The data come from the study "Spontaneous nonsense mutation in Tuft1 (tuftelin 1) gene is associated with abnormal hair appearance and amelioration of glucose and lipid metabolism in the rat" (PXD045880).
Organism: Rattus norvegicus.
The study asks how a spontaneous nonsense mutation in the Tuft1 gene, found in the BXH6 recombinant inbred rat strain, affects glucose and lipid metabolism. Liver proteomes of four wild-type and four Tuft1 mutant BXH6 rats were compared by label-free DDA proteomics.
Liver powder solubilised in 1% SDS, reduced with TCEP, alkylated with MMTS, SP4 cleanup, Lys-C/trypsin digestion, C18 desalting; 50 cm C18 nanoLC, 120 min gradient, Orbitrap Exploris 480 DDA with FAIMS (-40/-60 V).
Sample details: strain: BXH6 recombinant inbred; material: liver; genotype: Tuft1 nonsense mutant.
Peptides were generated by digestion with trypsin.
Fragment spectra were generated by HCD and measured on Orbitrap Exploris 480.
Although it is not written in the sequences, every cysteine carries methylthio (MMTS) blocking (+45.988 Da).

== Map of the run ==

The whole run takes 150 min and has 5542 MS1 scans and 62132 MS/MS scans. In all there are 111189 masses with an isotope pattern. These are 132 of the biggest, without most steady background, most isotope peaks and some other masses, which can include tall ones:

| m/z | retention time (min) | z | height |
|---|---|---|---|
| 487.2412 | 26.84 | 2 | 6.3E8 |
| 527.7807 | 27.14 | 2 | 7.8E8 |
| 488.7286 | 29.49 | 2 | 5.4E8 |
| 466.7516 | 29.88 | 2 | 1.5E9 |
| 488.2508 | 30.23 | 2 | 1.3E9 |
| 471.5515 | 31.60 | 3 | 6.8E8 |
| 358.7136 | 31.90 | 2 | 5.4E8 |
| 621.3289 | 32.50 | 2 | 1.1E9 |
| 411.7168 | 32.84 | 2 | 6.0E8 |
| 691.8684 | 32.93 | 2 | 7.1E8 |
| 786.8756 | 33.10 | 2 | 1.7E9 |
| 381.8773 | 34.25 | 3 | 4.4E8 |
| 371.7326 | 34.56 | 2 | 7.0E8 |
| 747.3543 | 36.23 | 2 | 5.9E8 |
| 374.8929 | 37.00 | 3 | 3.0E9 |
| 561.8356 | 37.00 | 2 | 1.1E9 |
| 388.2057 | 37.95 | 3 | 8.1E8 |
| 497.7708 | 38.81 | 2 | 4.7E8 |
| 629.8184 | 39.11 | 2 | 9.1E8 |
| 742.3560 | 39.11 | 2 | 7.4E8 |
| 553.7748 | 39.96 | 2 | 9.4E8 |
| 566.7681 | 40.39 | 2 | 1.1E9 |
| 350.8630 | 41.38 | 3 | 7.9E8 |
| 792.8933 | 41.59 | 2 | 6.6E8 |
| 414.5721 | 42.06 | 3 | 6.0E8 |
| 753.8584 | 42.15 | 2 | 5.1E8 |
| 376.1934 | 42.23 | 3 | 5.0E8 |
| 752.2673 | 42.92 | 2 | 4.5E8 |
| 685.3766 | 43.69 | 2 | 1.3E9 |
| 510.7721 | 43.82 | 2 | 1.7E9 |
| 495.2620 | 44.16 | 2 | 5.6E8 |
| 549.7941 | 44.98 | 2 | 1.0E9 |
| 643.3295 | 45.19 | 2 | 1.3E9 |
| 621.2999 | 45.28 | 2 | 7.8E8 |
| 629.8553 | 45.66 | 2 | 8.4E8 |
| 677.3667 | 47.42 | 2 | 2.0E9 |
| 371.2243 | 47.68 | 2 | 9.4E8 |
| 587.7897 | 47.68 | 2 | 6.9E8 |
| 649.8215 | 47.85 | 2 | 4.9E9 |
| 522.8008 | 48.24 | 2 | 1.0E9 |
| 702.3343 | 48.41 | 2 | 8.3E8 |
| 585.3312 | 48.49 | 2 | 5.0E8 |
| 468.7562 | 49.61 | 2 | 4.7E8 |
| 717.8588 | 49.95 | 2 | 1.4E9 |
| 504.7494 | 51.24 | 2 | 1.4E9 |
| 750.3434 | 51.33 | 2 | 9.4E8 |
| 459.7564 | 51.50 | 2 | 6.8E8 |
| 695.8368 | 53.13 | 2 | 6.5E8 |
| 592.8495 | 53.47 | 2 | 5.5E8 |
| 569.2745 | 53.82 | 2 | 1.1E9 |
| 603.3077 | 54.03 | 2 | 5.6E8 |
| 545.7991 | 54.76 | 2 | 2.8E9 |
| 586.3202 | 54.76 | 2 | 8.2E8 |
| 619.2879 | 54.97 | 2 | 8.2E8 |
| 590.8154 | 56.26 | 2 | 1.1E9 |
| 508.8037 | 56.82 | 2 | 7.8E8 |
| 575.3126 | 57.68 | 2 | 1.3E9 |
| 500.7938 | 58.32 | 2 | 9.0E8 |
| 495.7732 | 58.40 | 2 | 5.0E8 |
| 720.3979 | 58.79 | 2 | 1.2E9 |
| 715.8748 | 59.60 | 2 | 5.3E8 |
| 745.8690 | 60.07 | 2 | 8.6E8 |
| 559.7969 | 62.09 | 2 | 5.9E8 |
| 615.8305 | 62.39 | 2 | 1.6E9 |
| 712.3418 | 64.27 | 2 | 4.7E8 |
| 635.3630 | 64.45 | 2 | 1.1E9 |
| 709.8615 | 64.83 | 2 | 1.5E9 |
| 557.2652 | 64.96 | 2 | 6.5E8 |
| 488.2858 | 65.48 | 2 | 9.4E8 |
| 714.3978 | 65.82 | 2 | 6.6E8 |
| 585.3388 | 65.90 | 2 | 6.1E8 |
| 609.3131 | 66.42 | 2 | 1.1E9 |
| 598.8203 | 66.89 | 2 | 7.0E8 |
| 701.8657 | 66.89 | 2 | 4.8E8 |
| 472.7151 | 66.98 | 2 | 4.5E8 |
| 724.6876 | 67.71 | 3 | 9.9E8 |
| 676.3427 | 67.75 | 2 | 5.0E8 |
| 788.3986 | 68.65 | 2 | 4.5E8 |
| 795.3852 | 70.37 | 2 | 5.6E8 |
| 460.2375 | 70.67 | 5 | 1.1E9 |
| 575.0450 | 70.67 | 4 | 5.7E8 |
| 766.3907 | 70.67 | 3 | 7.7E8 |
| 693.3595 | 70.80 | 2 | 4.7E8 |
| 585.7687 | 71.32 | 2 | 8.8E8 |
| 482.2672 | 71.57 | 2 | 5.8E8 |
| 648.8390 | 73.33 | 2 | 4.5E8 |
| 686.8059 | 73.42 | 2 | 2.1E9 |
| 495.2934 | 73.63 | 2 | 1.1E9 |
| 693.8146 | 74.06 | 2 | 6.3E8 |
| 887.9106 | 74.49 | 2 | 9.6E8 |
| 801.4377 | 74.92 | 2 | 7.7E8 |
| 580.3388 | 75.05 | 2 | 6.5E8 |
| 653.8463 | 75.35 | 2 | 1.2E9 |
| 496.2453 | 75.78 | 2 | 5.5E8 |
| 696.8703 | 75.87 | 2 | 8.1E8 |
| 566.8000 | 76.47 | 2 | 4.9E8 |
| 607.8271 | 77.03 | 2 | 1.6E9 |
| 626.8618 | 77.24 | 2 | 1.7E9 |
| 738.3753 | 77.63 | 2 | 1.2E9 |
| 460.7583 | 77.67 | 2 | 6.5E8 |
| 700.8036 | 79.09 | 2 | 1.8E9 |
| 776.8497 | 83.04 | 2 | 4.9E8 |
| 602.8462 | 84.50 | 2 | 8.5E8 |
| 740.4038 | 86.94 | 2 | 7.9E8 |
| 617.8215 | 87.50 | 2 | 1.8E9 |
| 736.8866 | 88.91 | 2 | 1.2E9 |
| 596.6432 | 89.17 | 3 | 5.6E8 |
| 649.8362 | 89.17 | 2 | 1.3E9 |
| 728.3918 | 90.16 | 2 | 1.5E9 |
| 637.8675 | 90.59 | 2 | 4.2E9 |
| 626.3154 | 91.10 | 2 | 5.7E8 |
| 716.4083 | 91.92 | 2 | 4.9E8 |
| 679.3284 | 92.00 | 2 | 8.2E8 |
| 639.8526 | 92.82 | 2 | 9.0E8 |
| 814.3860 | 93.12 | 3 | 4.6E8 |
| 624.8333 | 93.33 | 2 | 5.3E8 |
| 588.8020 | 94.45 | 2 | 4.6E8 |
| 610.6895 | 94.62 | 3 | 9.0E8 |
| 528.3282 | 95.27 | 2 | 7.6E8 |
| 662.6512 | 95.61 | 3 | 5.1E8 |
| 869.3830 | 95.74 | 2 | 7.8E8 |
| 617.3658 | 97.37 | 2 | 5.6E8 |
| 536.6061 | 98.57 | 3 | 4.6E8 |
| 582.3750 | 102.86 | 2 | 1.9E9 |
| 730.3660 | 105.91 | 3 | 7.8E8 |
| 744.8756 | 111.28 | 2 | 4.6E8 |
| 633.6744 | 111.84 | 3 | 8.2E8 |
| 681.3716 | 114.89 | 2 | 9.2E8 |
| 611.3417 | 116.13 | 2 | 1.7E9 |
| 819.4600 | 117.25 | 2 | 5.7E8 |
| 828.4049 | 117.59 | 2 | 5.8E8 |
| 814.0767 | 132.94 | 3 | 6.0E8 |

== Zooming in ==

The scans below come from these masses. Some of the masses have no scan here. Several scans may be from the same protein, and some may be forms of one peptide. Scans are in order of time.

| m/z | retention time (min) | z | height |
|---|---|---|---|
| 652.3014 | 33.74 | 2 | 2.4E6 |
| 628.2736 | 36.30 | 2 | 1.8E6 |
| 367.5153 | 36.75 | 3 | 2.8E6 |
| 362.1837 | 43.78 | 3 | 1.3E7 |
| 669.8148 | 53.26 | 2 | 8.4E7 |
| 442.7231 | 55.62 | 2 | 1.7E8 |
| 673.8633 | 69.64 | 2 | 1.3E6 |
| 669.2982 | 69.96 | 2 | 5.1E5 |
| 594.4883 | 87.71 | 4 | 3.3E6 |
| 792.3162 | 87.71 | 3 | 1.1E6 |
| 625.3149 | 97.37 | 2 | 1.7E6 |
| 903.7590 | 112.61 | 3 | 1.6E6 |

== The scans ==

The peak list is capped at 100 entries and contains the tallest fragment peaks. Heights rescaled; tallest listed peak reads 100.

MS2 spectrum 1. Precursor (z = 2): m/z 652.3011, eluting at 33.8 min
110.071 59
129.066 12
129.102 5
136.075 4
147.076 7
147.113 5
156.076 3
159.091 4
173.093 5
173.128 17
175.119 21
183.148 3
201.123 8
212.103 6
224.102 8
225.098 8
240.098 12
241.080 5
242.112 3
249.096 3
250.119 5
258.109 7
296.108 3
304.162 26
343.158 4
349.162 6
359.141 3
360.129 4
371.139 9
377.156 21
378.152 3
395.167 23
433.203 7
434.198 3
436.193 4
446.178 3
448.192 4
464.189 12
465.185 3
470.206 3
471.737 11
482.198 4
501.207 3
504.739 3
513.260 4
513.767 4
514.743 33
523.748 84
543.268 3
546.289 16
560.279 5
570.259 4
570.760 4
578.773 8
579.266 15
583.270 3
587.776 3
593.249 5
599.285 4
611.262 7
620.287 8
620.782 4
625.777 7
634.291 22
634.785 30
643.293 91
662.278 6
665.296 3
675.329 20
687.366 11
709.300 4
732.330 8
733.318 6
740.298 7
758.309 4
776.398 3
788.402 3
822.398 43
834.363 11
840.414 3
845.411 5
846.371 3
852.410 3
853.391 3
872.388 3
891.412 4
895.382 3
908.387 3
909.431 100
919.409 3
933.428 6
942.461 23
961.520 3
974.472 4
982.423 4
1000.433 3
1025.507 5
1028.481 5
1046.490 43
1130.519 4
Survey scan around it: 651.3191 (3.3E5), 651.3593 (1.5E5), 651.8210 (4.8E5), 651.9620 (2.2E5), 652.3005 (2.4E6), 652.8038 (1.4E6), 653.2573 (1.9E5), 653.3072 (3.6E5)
Assignments:
| m/z | ion |
|---|---|
| 175.119 | y1 |
| 304.162 | y2 |
| 433.203 | y3 |
| 546.289 | y4 |
| 675.329 | y5 |
| 822.398 | y6 |
| 909.431 | y7 |
| 1046.490 | y8 |
| 523.748 | y8++ |
| 587.776 | y9++ |
| 258.109 | b2 |
| 395.167 | b3 |
| 482.198 | b4 |
| 758.309 | b6 |
| 1000.433 | b8 |
| 891.412 | y7-H2O |
| 1028.481 | y8-H2O |
| 514.743 | y8-H2O++ |
| 578.773 | y9-H2O++ |
| 579.266 | y9-NH3++ |
| 240.098 | b2-H2O |
| 241.080 | b2-NH3 |
| 377.156 | b3-H2O |
| 464.189 | b4-H2O |
| 611.262 | b5-H2O |
| 740.298 | b6-H2O |
| 853.391 | b7-H2O |
| 982.423 | b8-H2O |
| 643.293 | p-H2O++ |
| 225.098 | internal HS |
| 501.207 | internal HSFE |
| 110.071 | imm. H |
Candidate: EQHSFELEER
Assignment confidence: almost certain
Lower-ranked matches: none

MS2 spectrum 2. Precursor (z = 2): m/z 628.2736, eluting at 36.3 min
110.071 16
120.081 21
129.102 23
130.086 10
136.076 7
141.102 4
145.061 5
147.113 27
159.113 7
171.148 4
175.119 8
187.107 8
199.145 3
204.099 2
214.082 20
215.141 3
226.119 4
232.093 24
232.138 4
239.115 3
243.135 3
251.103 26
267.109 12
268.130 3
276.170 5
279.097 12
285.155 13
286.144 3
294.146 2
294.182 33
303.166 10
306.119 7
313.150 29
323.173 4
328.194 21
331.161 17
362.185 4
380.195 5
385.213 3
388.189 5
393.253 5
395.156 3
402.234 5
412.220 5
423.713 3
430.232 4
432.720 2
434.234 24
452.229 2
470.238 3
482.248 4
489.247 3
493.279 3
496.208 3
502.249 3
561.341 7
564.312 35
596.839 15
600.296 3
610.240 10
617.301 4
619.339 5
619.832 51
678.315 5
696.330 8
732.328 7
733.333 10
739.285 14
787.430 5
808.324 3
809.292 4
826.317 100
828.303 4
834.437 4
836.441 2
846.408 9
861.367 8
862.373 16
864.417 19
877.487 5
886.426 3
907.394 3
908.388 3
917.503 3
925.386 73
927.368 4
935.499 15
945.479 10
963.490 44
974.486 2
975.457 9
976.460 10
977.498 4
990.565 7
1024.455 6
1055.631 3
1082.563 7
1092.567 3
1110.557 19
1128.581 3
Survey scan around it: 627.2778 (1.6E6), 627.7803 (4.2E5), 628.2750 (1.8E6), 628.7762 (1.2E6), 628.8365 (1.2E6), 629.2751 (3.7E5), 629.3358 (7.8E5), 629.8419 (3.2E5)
Assignments:
| m/z | ion |
|---|---|
| 175.119 | y1 |
| 395.156 | y3 |
| 610.240 | y5 |
| 739.285 | y6 |
| 826.317 | y7 |
| 925.386 | y8 |
| 1024.455 | y9 |
| 145.061 | b2 |
| 232.093 | b3 |
| 331.161 | b4 |
| 430.232 | b5 |
| 809.292 | y7-NH3 |
| 214.082 | b3-H2O |
| 313.150 | b4-H2O |
| 412.220 | b5-H2O |
| 204.099 | a3 |
| 303.166 | a4 |
| 402.234 | a5 |
Candidate: SGSVVSENTACR
Assignment confidence: almost certain
Lower-ranked matches: none

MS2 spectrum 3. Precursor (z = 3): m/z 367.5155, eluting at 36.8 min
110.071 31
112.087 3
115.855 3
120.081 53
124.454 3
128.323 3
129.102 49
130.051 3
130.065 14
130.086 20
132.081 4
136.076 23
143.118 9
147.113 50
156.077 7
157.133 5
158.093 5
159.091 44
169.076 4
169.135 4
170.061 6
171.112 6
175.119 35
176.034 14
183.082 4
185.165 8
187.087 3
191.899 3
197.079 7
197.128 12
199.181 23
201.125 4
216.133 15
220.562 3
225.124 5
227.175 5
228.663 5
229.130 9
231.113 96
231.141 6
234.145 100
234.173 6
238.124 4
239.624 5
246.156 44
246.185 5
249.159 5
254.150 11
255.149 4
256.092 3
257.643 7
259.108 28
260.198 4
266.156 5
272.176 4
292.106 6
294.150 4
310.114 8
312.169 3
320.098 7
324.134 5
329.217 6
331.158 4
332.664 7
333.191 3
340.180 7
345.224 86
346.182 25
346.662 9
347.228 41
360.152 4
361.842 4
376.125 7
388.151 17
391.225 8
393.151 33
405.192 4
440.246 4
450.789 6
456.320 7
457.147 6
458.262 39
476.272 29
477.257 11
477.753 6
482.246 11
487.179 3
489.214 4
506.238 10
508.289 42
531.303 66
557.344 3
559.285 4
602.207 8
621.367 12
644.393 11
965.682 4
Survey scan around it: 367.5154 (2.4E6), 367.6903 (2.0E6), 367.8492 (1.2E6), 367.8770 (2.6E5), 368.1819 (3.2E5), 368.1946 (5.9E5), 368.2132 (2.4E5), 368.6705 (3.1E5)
Assignments:
| m/z | ion |
|---|---|
| 175.119 | y1 |
| 246.156 | y2 |
| 345.224 | y3 |
| 531.303 | y4 |
| 266.156 | y4++ |
| 644.393 | y5 |
| 391.225 | y6++ |
| 477.257 | y8++ |
| 457.147 | b4 |
| 158.093 | y1-NH3 |
| 229.130 | y2-NH3 |
| 257.643 | y4-NH3++ |
| 256.092 | b3-CH4SO |
| 393.151 | b4-CH4SO |
| 506.238 | b5-CH4SO |
| 346.182 | p-CH4SO+++ |
| 361.842 | p-NH3+++ |
| 310.114 | internal GDH |
| 110.071 | imm. H |
| 112.087 | imm. R-NH3 |
| 159.091 | imm. W |
Candidate: M(ox)GDHLWVAR
Assignment confidence: almost certain
Lower-ranked matches: none

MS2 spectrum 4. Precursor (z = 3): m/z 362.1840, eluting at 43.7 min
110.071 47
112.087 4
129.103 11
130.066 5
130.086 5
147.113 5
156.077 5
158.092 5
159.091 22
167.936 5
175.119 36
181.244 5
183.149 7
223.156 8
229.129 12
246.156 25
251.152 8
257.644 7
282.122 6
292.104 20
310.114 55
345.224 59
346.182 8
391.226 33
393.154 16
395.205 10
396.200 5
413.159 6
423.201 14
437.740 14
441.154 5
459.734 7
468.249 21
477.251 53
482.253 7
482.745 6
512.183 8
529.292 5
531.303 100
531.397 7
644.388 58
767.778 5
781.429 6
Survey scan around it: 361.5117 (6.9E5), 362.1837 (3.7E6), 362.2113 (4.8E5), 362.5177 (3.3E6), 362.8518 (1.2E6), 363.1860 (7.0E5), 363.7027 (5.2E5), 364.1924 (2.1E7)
Compared with scan 3, the neutral mass is about 15.99 Da lighter. Recurring here: that scan's y1, y2, y3, y4, y5, y6++ and y8++. Shifted by that mass: that scan's b4 to 441.154.
Assignments:
| m/z | ion |
|---|---|
| 175.119 | y1 |
| 246.156 | y2 |
| 345.224 | y3 |
| 531.303 | y4 |
| 644.388 | y5 |
| 391.226 | y6++ |
| 477.251 | y8++ |
| 441.154 | b4 |
| 158.092 | y1-NH3 |
| 229.129 | y2-NH3 |
| 257.644 | y4-NH3++ |
| 468.249 | y8-H2O++ |
| 413.159 | a4 |
| 223.156 | internal HL-CO |
| 251.152 | internal HL |
| 310.114 | internal GDH |
| 423.201 | internal GDHL |
| 110.071 | imm. H |
| 112.087 | imm. R-NH3 |
| 159.091 | imm. W |
Candidate: MGDHLWVAR
Assignment confidence: almost certain
Lower-ranked matches: none

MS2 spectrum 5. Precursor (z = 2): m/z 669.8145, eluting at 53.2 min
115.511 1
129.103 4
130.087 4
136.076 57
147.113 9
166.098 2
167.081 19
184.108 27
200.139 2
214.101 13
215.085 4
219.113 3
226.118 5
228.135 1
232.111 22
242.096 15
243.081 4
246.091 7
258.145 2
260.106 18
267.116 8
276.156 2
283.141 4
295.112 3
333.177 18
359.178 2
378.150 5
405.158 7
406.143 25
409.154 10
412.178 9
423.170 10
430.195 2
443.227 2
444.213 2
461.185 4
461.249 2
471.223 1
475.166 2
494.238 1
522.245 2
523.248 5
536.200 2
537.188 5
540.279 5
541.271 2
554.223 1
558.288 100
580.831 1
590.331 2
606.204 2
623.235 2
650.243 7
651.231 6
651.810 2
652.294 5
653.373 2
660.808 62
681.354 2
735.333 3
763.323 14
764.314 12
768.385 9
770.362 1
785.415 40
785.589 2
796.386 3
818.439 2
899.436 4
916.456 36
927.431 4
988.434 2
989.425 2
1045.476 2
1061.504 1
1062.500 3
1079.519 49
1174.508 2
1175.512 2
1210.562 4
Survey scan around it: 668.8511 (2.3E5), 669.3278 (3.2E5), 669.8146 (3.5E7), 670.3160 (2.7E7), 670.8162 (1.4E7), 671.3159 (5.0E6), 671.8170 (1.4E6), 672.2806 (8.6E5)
Assignments:
| m/z | ion |
|---|---|
| 147.113 | y1 |
| 276.156 | y2 |
| 333.177 | y3 |
| 558.288 | y5 |
| 785.415 | y7 |
| 916.456 | y8 |
| 1079.519 | y9 |
| 1210.562 | y10 |
| 260.106 | b2 |
| 423.170 | b3 |
| 129.103 | y1-H2O |
| 130.087 | y1-NH3 |
| 258.145 | y2-H2O |
| 443.227 | y4-H2O |
| 444.213 | y4-NH3 |
| 540.279 | y5-H2O |
| 768.385 | y7-NH3 |
| 899.436 | y8-NH3 |
| 1061.504 | y9-H2O |
| 1062.500 | y9-NH3 |
| 242.096 | b2-H2O |
| 243.081 | b2-NH3 |
| 405.158 | b3-H2O |
| 406.143 | b3-NH3 |
| 536.200 | b4-H2O |
| 537.188 | b4-NH3 |
| 650.243 | b5-H2O |
| 651.231 | b5-NH3 |
| 763.323 | b6-H2O |
| 764.314 | b6-NH3 |
| 988.434 | b8-H2O |
| 989.425 | b8-NH3 |
| 1174.508 | b10-H2O |
| 232.111 | a2 |
| 660.808 | p-H2O++ |
| 200.139 | internal NL-CO |
| 226.118 | internal PQ |
| 228.135 | internal NL |
| 246.091 | internal MN |
| 267.116 | internal MY-CO |
| 283.141 | internal PQG |
| 295.112 | internal MY |
| 359.178 | internal MNL |
| 409.154 | internal YMN |
| 136.076 | imm. Y |
| 1175.512 | b10-H2O isotope |
Candidate: QMYMNLPQGEK
Assignment confidence: almost certain
Lower-ranked matches: none

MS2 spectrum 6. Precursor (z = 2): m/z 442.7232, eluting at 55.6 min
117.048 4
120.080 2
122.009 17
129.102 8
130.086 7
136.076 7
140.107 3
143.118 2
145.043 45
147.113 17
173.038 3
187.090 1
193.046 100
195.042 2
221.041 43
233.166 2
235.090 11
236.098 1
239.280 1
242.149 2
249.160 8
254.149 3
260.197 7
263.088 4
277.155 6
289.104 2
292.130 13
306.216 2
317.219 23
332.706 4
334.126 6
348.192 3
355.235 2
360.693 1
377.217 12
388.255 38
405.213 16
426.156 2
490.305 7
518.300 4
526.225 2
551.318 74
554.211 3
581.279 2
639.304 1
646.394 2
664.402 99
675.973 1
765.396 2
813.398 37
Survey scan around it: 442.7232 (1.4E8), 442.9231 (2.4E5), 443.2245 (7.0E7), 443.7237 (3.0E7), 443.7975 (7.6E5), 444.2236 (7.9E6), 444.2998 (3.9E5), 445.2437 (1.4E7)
Assignments:
| m/z | ion |
|---|---|
| 147.113 | y1 |
| 260.197 | y2 |
| 317.219 | y3 |
| 388.255 | y4 |
| 551.318 | y5 |
| 664.402 | y6 |
| 332.706 | y6++ |
| 813.398 | y7 |
| 221.041 | b2 |
| 334.126 | b3 |
| 129.102 | y1-H2O |
| 130.086 | y1-NH3 |
| 193.046 | a2 |
| 242.149 | internal AGI |
| 249.160 | internal LY-CO |
| 263.088 | internal CL |
| 277.155 | internal LY |
| 292.130 | internal YAG |
| 348.192 | internal LYA |
| 405.213 | internal LYAG |
| 136.076 | imm. Y |
Candidate: ACLYAGIK
Assignment confidence: almost certain
Lower-ranked matches: none

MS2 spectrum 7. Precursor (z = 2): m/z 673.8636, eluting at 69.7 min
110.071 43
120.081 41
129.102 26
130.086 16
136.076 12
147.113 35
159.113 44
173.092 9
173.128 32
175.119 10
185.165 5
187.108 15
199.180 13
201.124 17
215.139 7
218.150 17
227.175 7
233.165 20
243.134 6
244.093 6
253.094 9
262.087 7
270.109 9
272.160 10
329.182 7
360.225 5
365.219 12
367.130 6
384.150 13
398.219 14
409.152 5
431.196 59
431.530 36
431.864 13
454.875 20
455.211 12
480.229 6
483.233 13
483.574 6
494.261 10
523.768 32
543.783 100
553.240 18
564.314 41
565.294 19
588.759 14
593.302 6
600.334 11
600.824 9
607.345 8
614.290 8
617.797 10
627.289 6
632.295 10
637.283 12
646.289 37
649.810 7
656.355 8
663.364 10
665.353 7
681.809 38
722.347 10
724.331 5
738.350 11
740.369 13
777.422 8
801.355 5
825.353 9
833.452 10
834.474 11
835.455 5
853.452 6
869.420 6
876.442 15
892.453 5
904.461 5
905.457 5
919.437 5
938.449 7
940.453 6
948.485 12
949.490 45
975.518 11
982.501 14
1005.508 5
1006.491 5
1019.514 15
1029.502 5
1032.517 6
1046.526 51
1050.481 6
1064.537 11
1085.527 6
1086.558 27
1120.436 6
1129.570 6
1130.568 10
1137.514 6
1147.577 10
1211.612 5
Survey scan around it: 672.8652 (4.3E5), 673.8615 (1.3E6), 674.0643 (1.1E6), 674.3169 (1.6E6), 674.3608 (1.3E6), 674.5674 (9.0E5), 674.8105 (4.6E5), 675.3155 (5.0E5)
Assignments:
| m/z | ion |
|---|---|
| 147.113 | y1 |
| 218.150 | y2 |
| 365.219 | y3 |
| 494.261 | y4 |
| 607.345 | y5 |
| 834.474 | y7 |
| 949.490 | y8 |
| 1086.558 | y9 |
| 543.783 | y9++ |
| 398.219 | b3 |
| 627.289 | b5 |
| 740.369 | b6 |
| 853.452 | b7 |
| 982.501 | b8 |
| 1129.570 | b9 |
| 565.294 | b9++ |
| 129.102 | y1-H2O |
| 130.086 | y1-NH3 |
| 201.124 | y2-NH3 |
| 835.455 | b7-H2O |
| 233.165 | a2 |
| 665.353 | p-NH3++ |
| 110.071 | imm. H |
| 120.081 | imm. F |
Candidate: FLHDNIIEFAK
Assignment confidence: almost certain
Lower-ranked matches: none

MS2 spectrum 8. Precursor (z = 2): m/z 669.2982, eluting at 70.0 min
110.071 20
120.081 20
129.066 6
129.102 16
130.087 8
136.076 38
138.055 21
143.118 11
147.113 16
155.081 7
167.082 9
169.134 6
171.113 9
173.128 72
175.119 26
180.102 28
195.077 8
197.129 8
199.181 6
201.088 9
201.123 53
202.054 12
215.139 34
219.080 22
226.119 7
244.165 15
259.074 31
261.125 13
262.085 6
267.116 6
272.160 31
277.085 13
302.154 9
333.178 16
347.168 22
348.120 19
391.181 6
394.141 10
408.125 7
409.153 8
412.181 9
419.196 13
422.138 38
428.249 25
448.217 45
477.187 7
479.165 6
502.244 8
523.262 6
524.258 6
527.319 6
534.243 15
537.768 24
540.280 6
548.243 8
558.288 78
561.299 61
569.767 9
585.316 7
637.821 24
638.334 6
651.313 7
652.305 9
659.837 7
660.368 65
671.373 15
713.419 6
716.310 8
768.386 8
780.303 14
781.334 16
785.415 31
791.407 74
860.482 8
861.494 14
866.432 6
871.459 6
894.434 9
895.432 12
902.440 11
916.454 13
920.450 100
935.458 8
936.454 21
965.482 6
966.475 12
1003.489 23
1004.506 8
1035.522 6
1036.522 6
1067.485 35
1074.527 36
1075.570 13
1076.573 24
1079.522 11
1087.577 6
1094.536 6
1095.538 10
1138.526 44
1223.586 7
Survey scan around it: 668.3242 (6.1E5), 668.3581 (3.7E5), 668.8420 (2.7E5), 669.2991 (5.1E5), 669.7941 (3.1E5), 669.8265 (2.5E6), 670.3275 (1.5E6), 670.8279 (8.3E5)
Against scan 5, the neutral mass is about 1.03 Da lighter. Shared peaks include scan 5's y1, y3, y5, y7, y8 and y9. Shifted by that mass: that scan's b2 to 259.074, b3 to 422.138.
Assignments:
| m/z | ion |
|---|---|
| 147.113 | y1 |
| 333.178 | y3 |
| 558.288 | y5 |
| 671.373 | y6 |
| 785.415 | y7 |
| 916.454 | y8 |
| 1079.522 | y9 |
| 259.074 | b2 |
| 422.138 | b3 |
| 780.303 | b6 |
| 129.102 | y1-H2O |
| 130.087 | y1-NH3 |
| 540.280 | y5-H2O |
| 768.386 | y7-NH3 |
| 195.077 | b2-CH4SO |
| 716.310 | b6-CH4SO |
| 394.141 | a3 |
| 136.076 | imm. Y |
Candidate: (pyro)-QM(ox)YMNLPQGEK
Assignment confidence: almost certain
Lower-ranked matches: none

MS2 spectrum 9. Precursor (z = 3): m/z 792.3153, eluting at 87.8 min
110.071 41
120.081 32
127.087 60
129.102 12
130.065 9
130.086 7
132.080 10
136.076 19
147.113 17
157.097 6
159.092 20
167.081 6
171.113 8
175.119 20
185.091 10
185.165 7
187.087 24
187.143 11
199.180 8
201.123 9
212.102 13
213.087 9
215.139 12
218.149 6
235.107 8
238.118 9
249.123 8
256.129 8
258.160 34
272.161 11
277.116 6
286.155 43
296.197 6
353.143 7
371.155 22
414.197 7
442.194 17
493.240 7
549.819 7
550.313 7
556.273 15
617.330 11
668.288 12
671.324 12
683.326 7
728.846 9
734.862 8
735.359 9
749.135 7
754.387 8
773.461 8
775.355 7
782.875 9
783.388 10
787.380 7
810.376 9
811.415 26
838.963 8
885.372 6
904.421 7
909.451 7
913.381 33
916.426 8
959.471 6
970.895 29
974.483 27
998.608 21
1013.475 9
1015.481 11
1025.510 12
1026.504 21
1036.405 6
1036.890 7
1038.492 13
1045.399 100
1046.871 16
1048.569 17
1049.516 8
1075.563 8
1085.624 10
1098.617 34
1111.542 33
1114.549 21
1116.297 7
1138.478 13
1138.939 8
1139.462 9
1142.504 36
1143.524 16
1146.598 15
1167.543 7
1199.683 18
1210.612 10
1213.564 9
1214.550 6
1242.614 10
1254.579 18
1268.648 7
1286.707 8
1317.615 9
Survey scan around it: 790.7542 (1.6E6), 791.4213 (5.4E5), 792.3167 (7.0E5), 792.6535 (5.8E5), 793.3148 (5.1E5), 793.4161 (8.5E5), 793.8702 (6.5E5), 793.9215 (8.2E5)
Assignments:
| m/z | ion |
|---|---|
| 175.119 | y1 |
| 617.330 | y5 |
| 754.387 | y6 |
| 811.415 | y7 |
| 974.483 | y8 |
| 1111.542 | y9 |
| 556.273 | y9++ |
| 1210.612 | y10 |
| 671.324 | y11++ |
| 728.846 | y12++ |
| 810.376 | y13++ |
| 913.381 | y15++ |
| 970.895 | y16++ |
| 1045.399 | y17++ |
| 286.155 | b2 |
| 1036.405 | y17-H2O++ |
| 1036.890 | y17-NH3++ |
| 258.160 | a2 |
| 110.071 | imm. H |
| 136.076 | imm. Y |
| 159.092 | imm. W |
Candidate: VWCDGCYDMVHYGHSNQLR
Assignment confidence: almost certain
Lower-ranked matches: none

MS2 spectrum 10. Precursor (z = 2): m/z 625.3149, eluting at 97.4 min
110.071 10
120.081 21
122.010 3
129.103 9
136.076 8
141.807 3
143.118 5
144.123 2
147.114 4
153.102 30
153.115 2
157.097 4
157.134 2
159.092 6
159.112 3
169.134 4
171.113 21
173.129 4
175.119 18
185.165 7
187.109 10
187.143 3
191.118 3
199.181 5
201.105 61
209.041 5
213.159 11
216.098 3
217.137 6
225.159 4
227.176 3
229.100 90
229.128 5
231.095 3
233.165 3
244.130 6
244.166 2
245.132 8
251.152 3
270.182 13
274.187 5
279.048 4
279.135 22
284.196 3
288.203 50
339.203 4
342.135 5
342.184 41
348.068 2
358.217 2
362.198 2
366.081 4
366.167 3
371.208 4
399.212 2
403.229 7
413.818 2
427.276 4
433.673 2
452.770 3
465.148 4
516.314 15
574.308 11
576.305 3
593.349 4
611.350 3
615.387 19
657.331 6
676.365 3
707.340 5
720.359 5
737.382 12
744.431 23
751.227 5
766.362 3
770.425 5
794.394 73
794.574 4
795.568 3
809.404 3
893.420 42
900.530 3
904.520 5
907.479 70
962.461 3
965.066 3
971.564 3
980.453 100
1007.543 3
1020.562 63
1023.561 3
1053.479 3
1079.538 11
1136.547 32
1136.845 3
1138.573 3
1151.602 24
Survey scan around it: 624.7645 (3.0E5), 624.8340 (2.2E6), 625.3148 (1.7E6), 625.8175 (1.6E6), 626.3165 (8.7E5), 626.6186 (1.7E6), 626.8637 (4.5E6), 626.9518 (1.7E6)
Assignments:
| m/z | ion |
|---|---|
| 175.119 | y1 |
| 288.203 | y2 |
| 403.229 | y3 |
| 516.314 | y4 |
| 615.387 | y5 |
| 744.431 | y6 |
| 893.420 | y7 |
| 980.453 | y8 |
| 1136.547 | y10 |
| 171.113 | b2 |
| 270.182 | b3 |
| 153.102 | b2-H2O |
| 339.203 | b4-H2O |
| 143.118 | a2 |
| 244.130 | internal GVS |
| 348.068 | internal SCE-H2O |
| 366.081 | internal SCE |
| 465.148 | internal VSCE |
Candidate: LGVSCEVIDLR
Assignment confidence: highly likely
Lower-ranked matches: none

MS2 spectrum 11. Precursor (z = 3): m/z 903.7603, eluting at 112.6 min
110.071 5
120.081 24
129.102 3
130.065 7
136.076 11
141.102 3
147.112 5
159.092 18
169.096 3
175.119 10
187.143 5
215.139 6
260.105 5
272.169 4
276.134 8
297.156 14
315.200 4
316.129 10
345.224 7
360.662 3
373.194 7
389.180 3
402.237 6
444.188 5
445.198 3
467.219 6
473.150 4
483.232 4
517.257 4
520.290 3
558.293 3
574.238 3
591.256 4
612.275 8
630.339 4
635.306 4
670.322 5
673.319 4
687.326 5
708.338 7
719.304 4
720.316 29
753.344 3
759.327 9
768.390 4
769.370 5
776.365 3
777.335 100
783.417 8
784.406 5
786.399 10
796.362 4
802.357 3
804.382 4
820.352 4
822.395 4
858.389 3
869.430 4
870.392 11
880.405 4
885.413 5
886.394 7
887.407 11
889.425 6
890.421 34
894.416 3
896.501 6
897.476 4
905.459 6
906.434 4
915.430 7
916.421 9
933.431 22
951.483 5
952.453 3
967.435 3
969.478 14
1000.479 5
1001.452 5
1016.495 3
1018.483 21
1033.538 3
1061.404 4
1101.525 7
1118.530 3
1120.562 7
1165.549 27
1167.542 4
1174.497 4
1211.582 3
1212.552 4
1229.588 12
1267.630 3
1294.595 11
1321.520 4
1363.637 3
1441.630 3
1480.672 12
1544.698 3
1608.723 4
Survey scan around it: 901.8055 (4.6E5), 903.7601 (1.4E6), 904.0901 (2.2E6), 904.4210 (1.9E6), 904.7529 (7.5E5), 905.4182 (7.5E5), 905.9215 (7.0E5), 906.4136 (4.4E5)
Assignments:
| m/z | ion |
|---|---|
| 175.119 | y1 |
| 345.224 | y3 |
| 720.316 | y6 |
| 360.662 | y6++ |
| 777.335 | y7 |
| 890.421 | y8 |
| 1018.483 | y9 |
| 1165.549 | y10 |
| 1294.595 | y11 |
| 1480.672 | y12 |
| 1608.723 | y13 |
| 215.139 | b2 |
| 558.293 | b6 |
| 687.326 | b7 |
| 786.399 | b8 |
| 933.431 | b9 |
| 1101.525 | b11 |
| 1229.588 | b12 |
| 1544.698 | b14 |
| 759.327 | y7-H2O |
| 1000.479 | y9-H2O |
| 1001.452 | y9-NH3 |
| 796.362 | y13-NH3++ |
| 880.405 | y15-NH3++ |
| 768.390 | b8-H2O |
| 769.370 | b8-NH3 |
| 869.430 | b9-CH4SO |
| 915.430 | b9-H2O |
| 1211.582 | b12-H2O |
| 1212.552 | b12-NH3 |
| 187.143 | a2 |
| 141.102 | internal PA-CO |
| 169.096 | internal PA |
| 276.134 | internal FQ |
| 297.156 | internal PAQ |
| 316.129 | internal WE |
| 444.188 | internal QWE |
| 483.232 | internal PAQW |
| 591.256 | internal QWEF |
| 612.275 | internal PAQWE |
| 120.081 | imm. F |
| 159.092 | imm. W |
Candidate: ITGTNAEVM(ox)PAQWEFQIGPCEGIR
Assignment confidence: almost certain
Lower-ranked matches: none

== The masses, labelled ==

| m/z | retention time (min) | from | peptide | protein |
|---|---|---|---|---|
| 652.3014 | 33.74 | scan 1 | EQHSFELEER | Atl3 |
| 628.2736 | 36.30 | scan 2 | SGSVVSENTACR | Etnppl |
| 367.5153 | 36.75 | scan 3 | M(ox)GDHLWVAR | Glul |
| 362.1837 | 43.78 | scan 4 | MGDHLWVAR | Glul |
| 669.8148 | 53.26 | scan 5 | QMYMNLPQGEK | Glul |
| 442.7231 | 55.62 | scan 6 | ACLYAGIK | Glul |
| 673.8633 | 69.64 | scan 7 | FLHDNIIEFAK | Etnppl |
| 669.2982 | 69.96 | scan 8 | (pyro)-QM(ox)YMNLPQGEK | Glul |
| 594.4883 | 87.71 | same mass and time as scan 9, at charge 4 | VWCDGCYDMVHYGHSNQLR | Pcyt2 |
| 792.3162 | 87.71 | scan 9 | VWCDGCYDMVHYGHSNQLR | Pcyt2 |
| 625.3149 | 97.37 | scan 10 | LGVSCEVIDLR | Bckdhb |
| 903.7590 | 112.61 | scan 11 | ITGTNAEVM(ox)PAQWEFQIGPCEGIR | Glul |

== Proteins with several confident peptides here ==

- Scans 2 and 7: 2 peptides of Ethanolamine-phosphate phospho-lyase (Etnppl, M0R7F6). These scans cover residues 83-93 and 446-457 of its 501 residues.
- Scans 3, 4, 5, 6, 8 and 11: 4 peptides of Glutamine synthetase (Glul, P09606). These scans cover residues 15-25 and 182-222 of its 373 residues.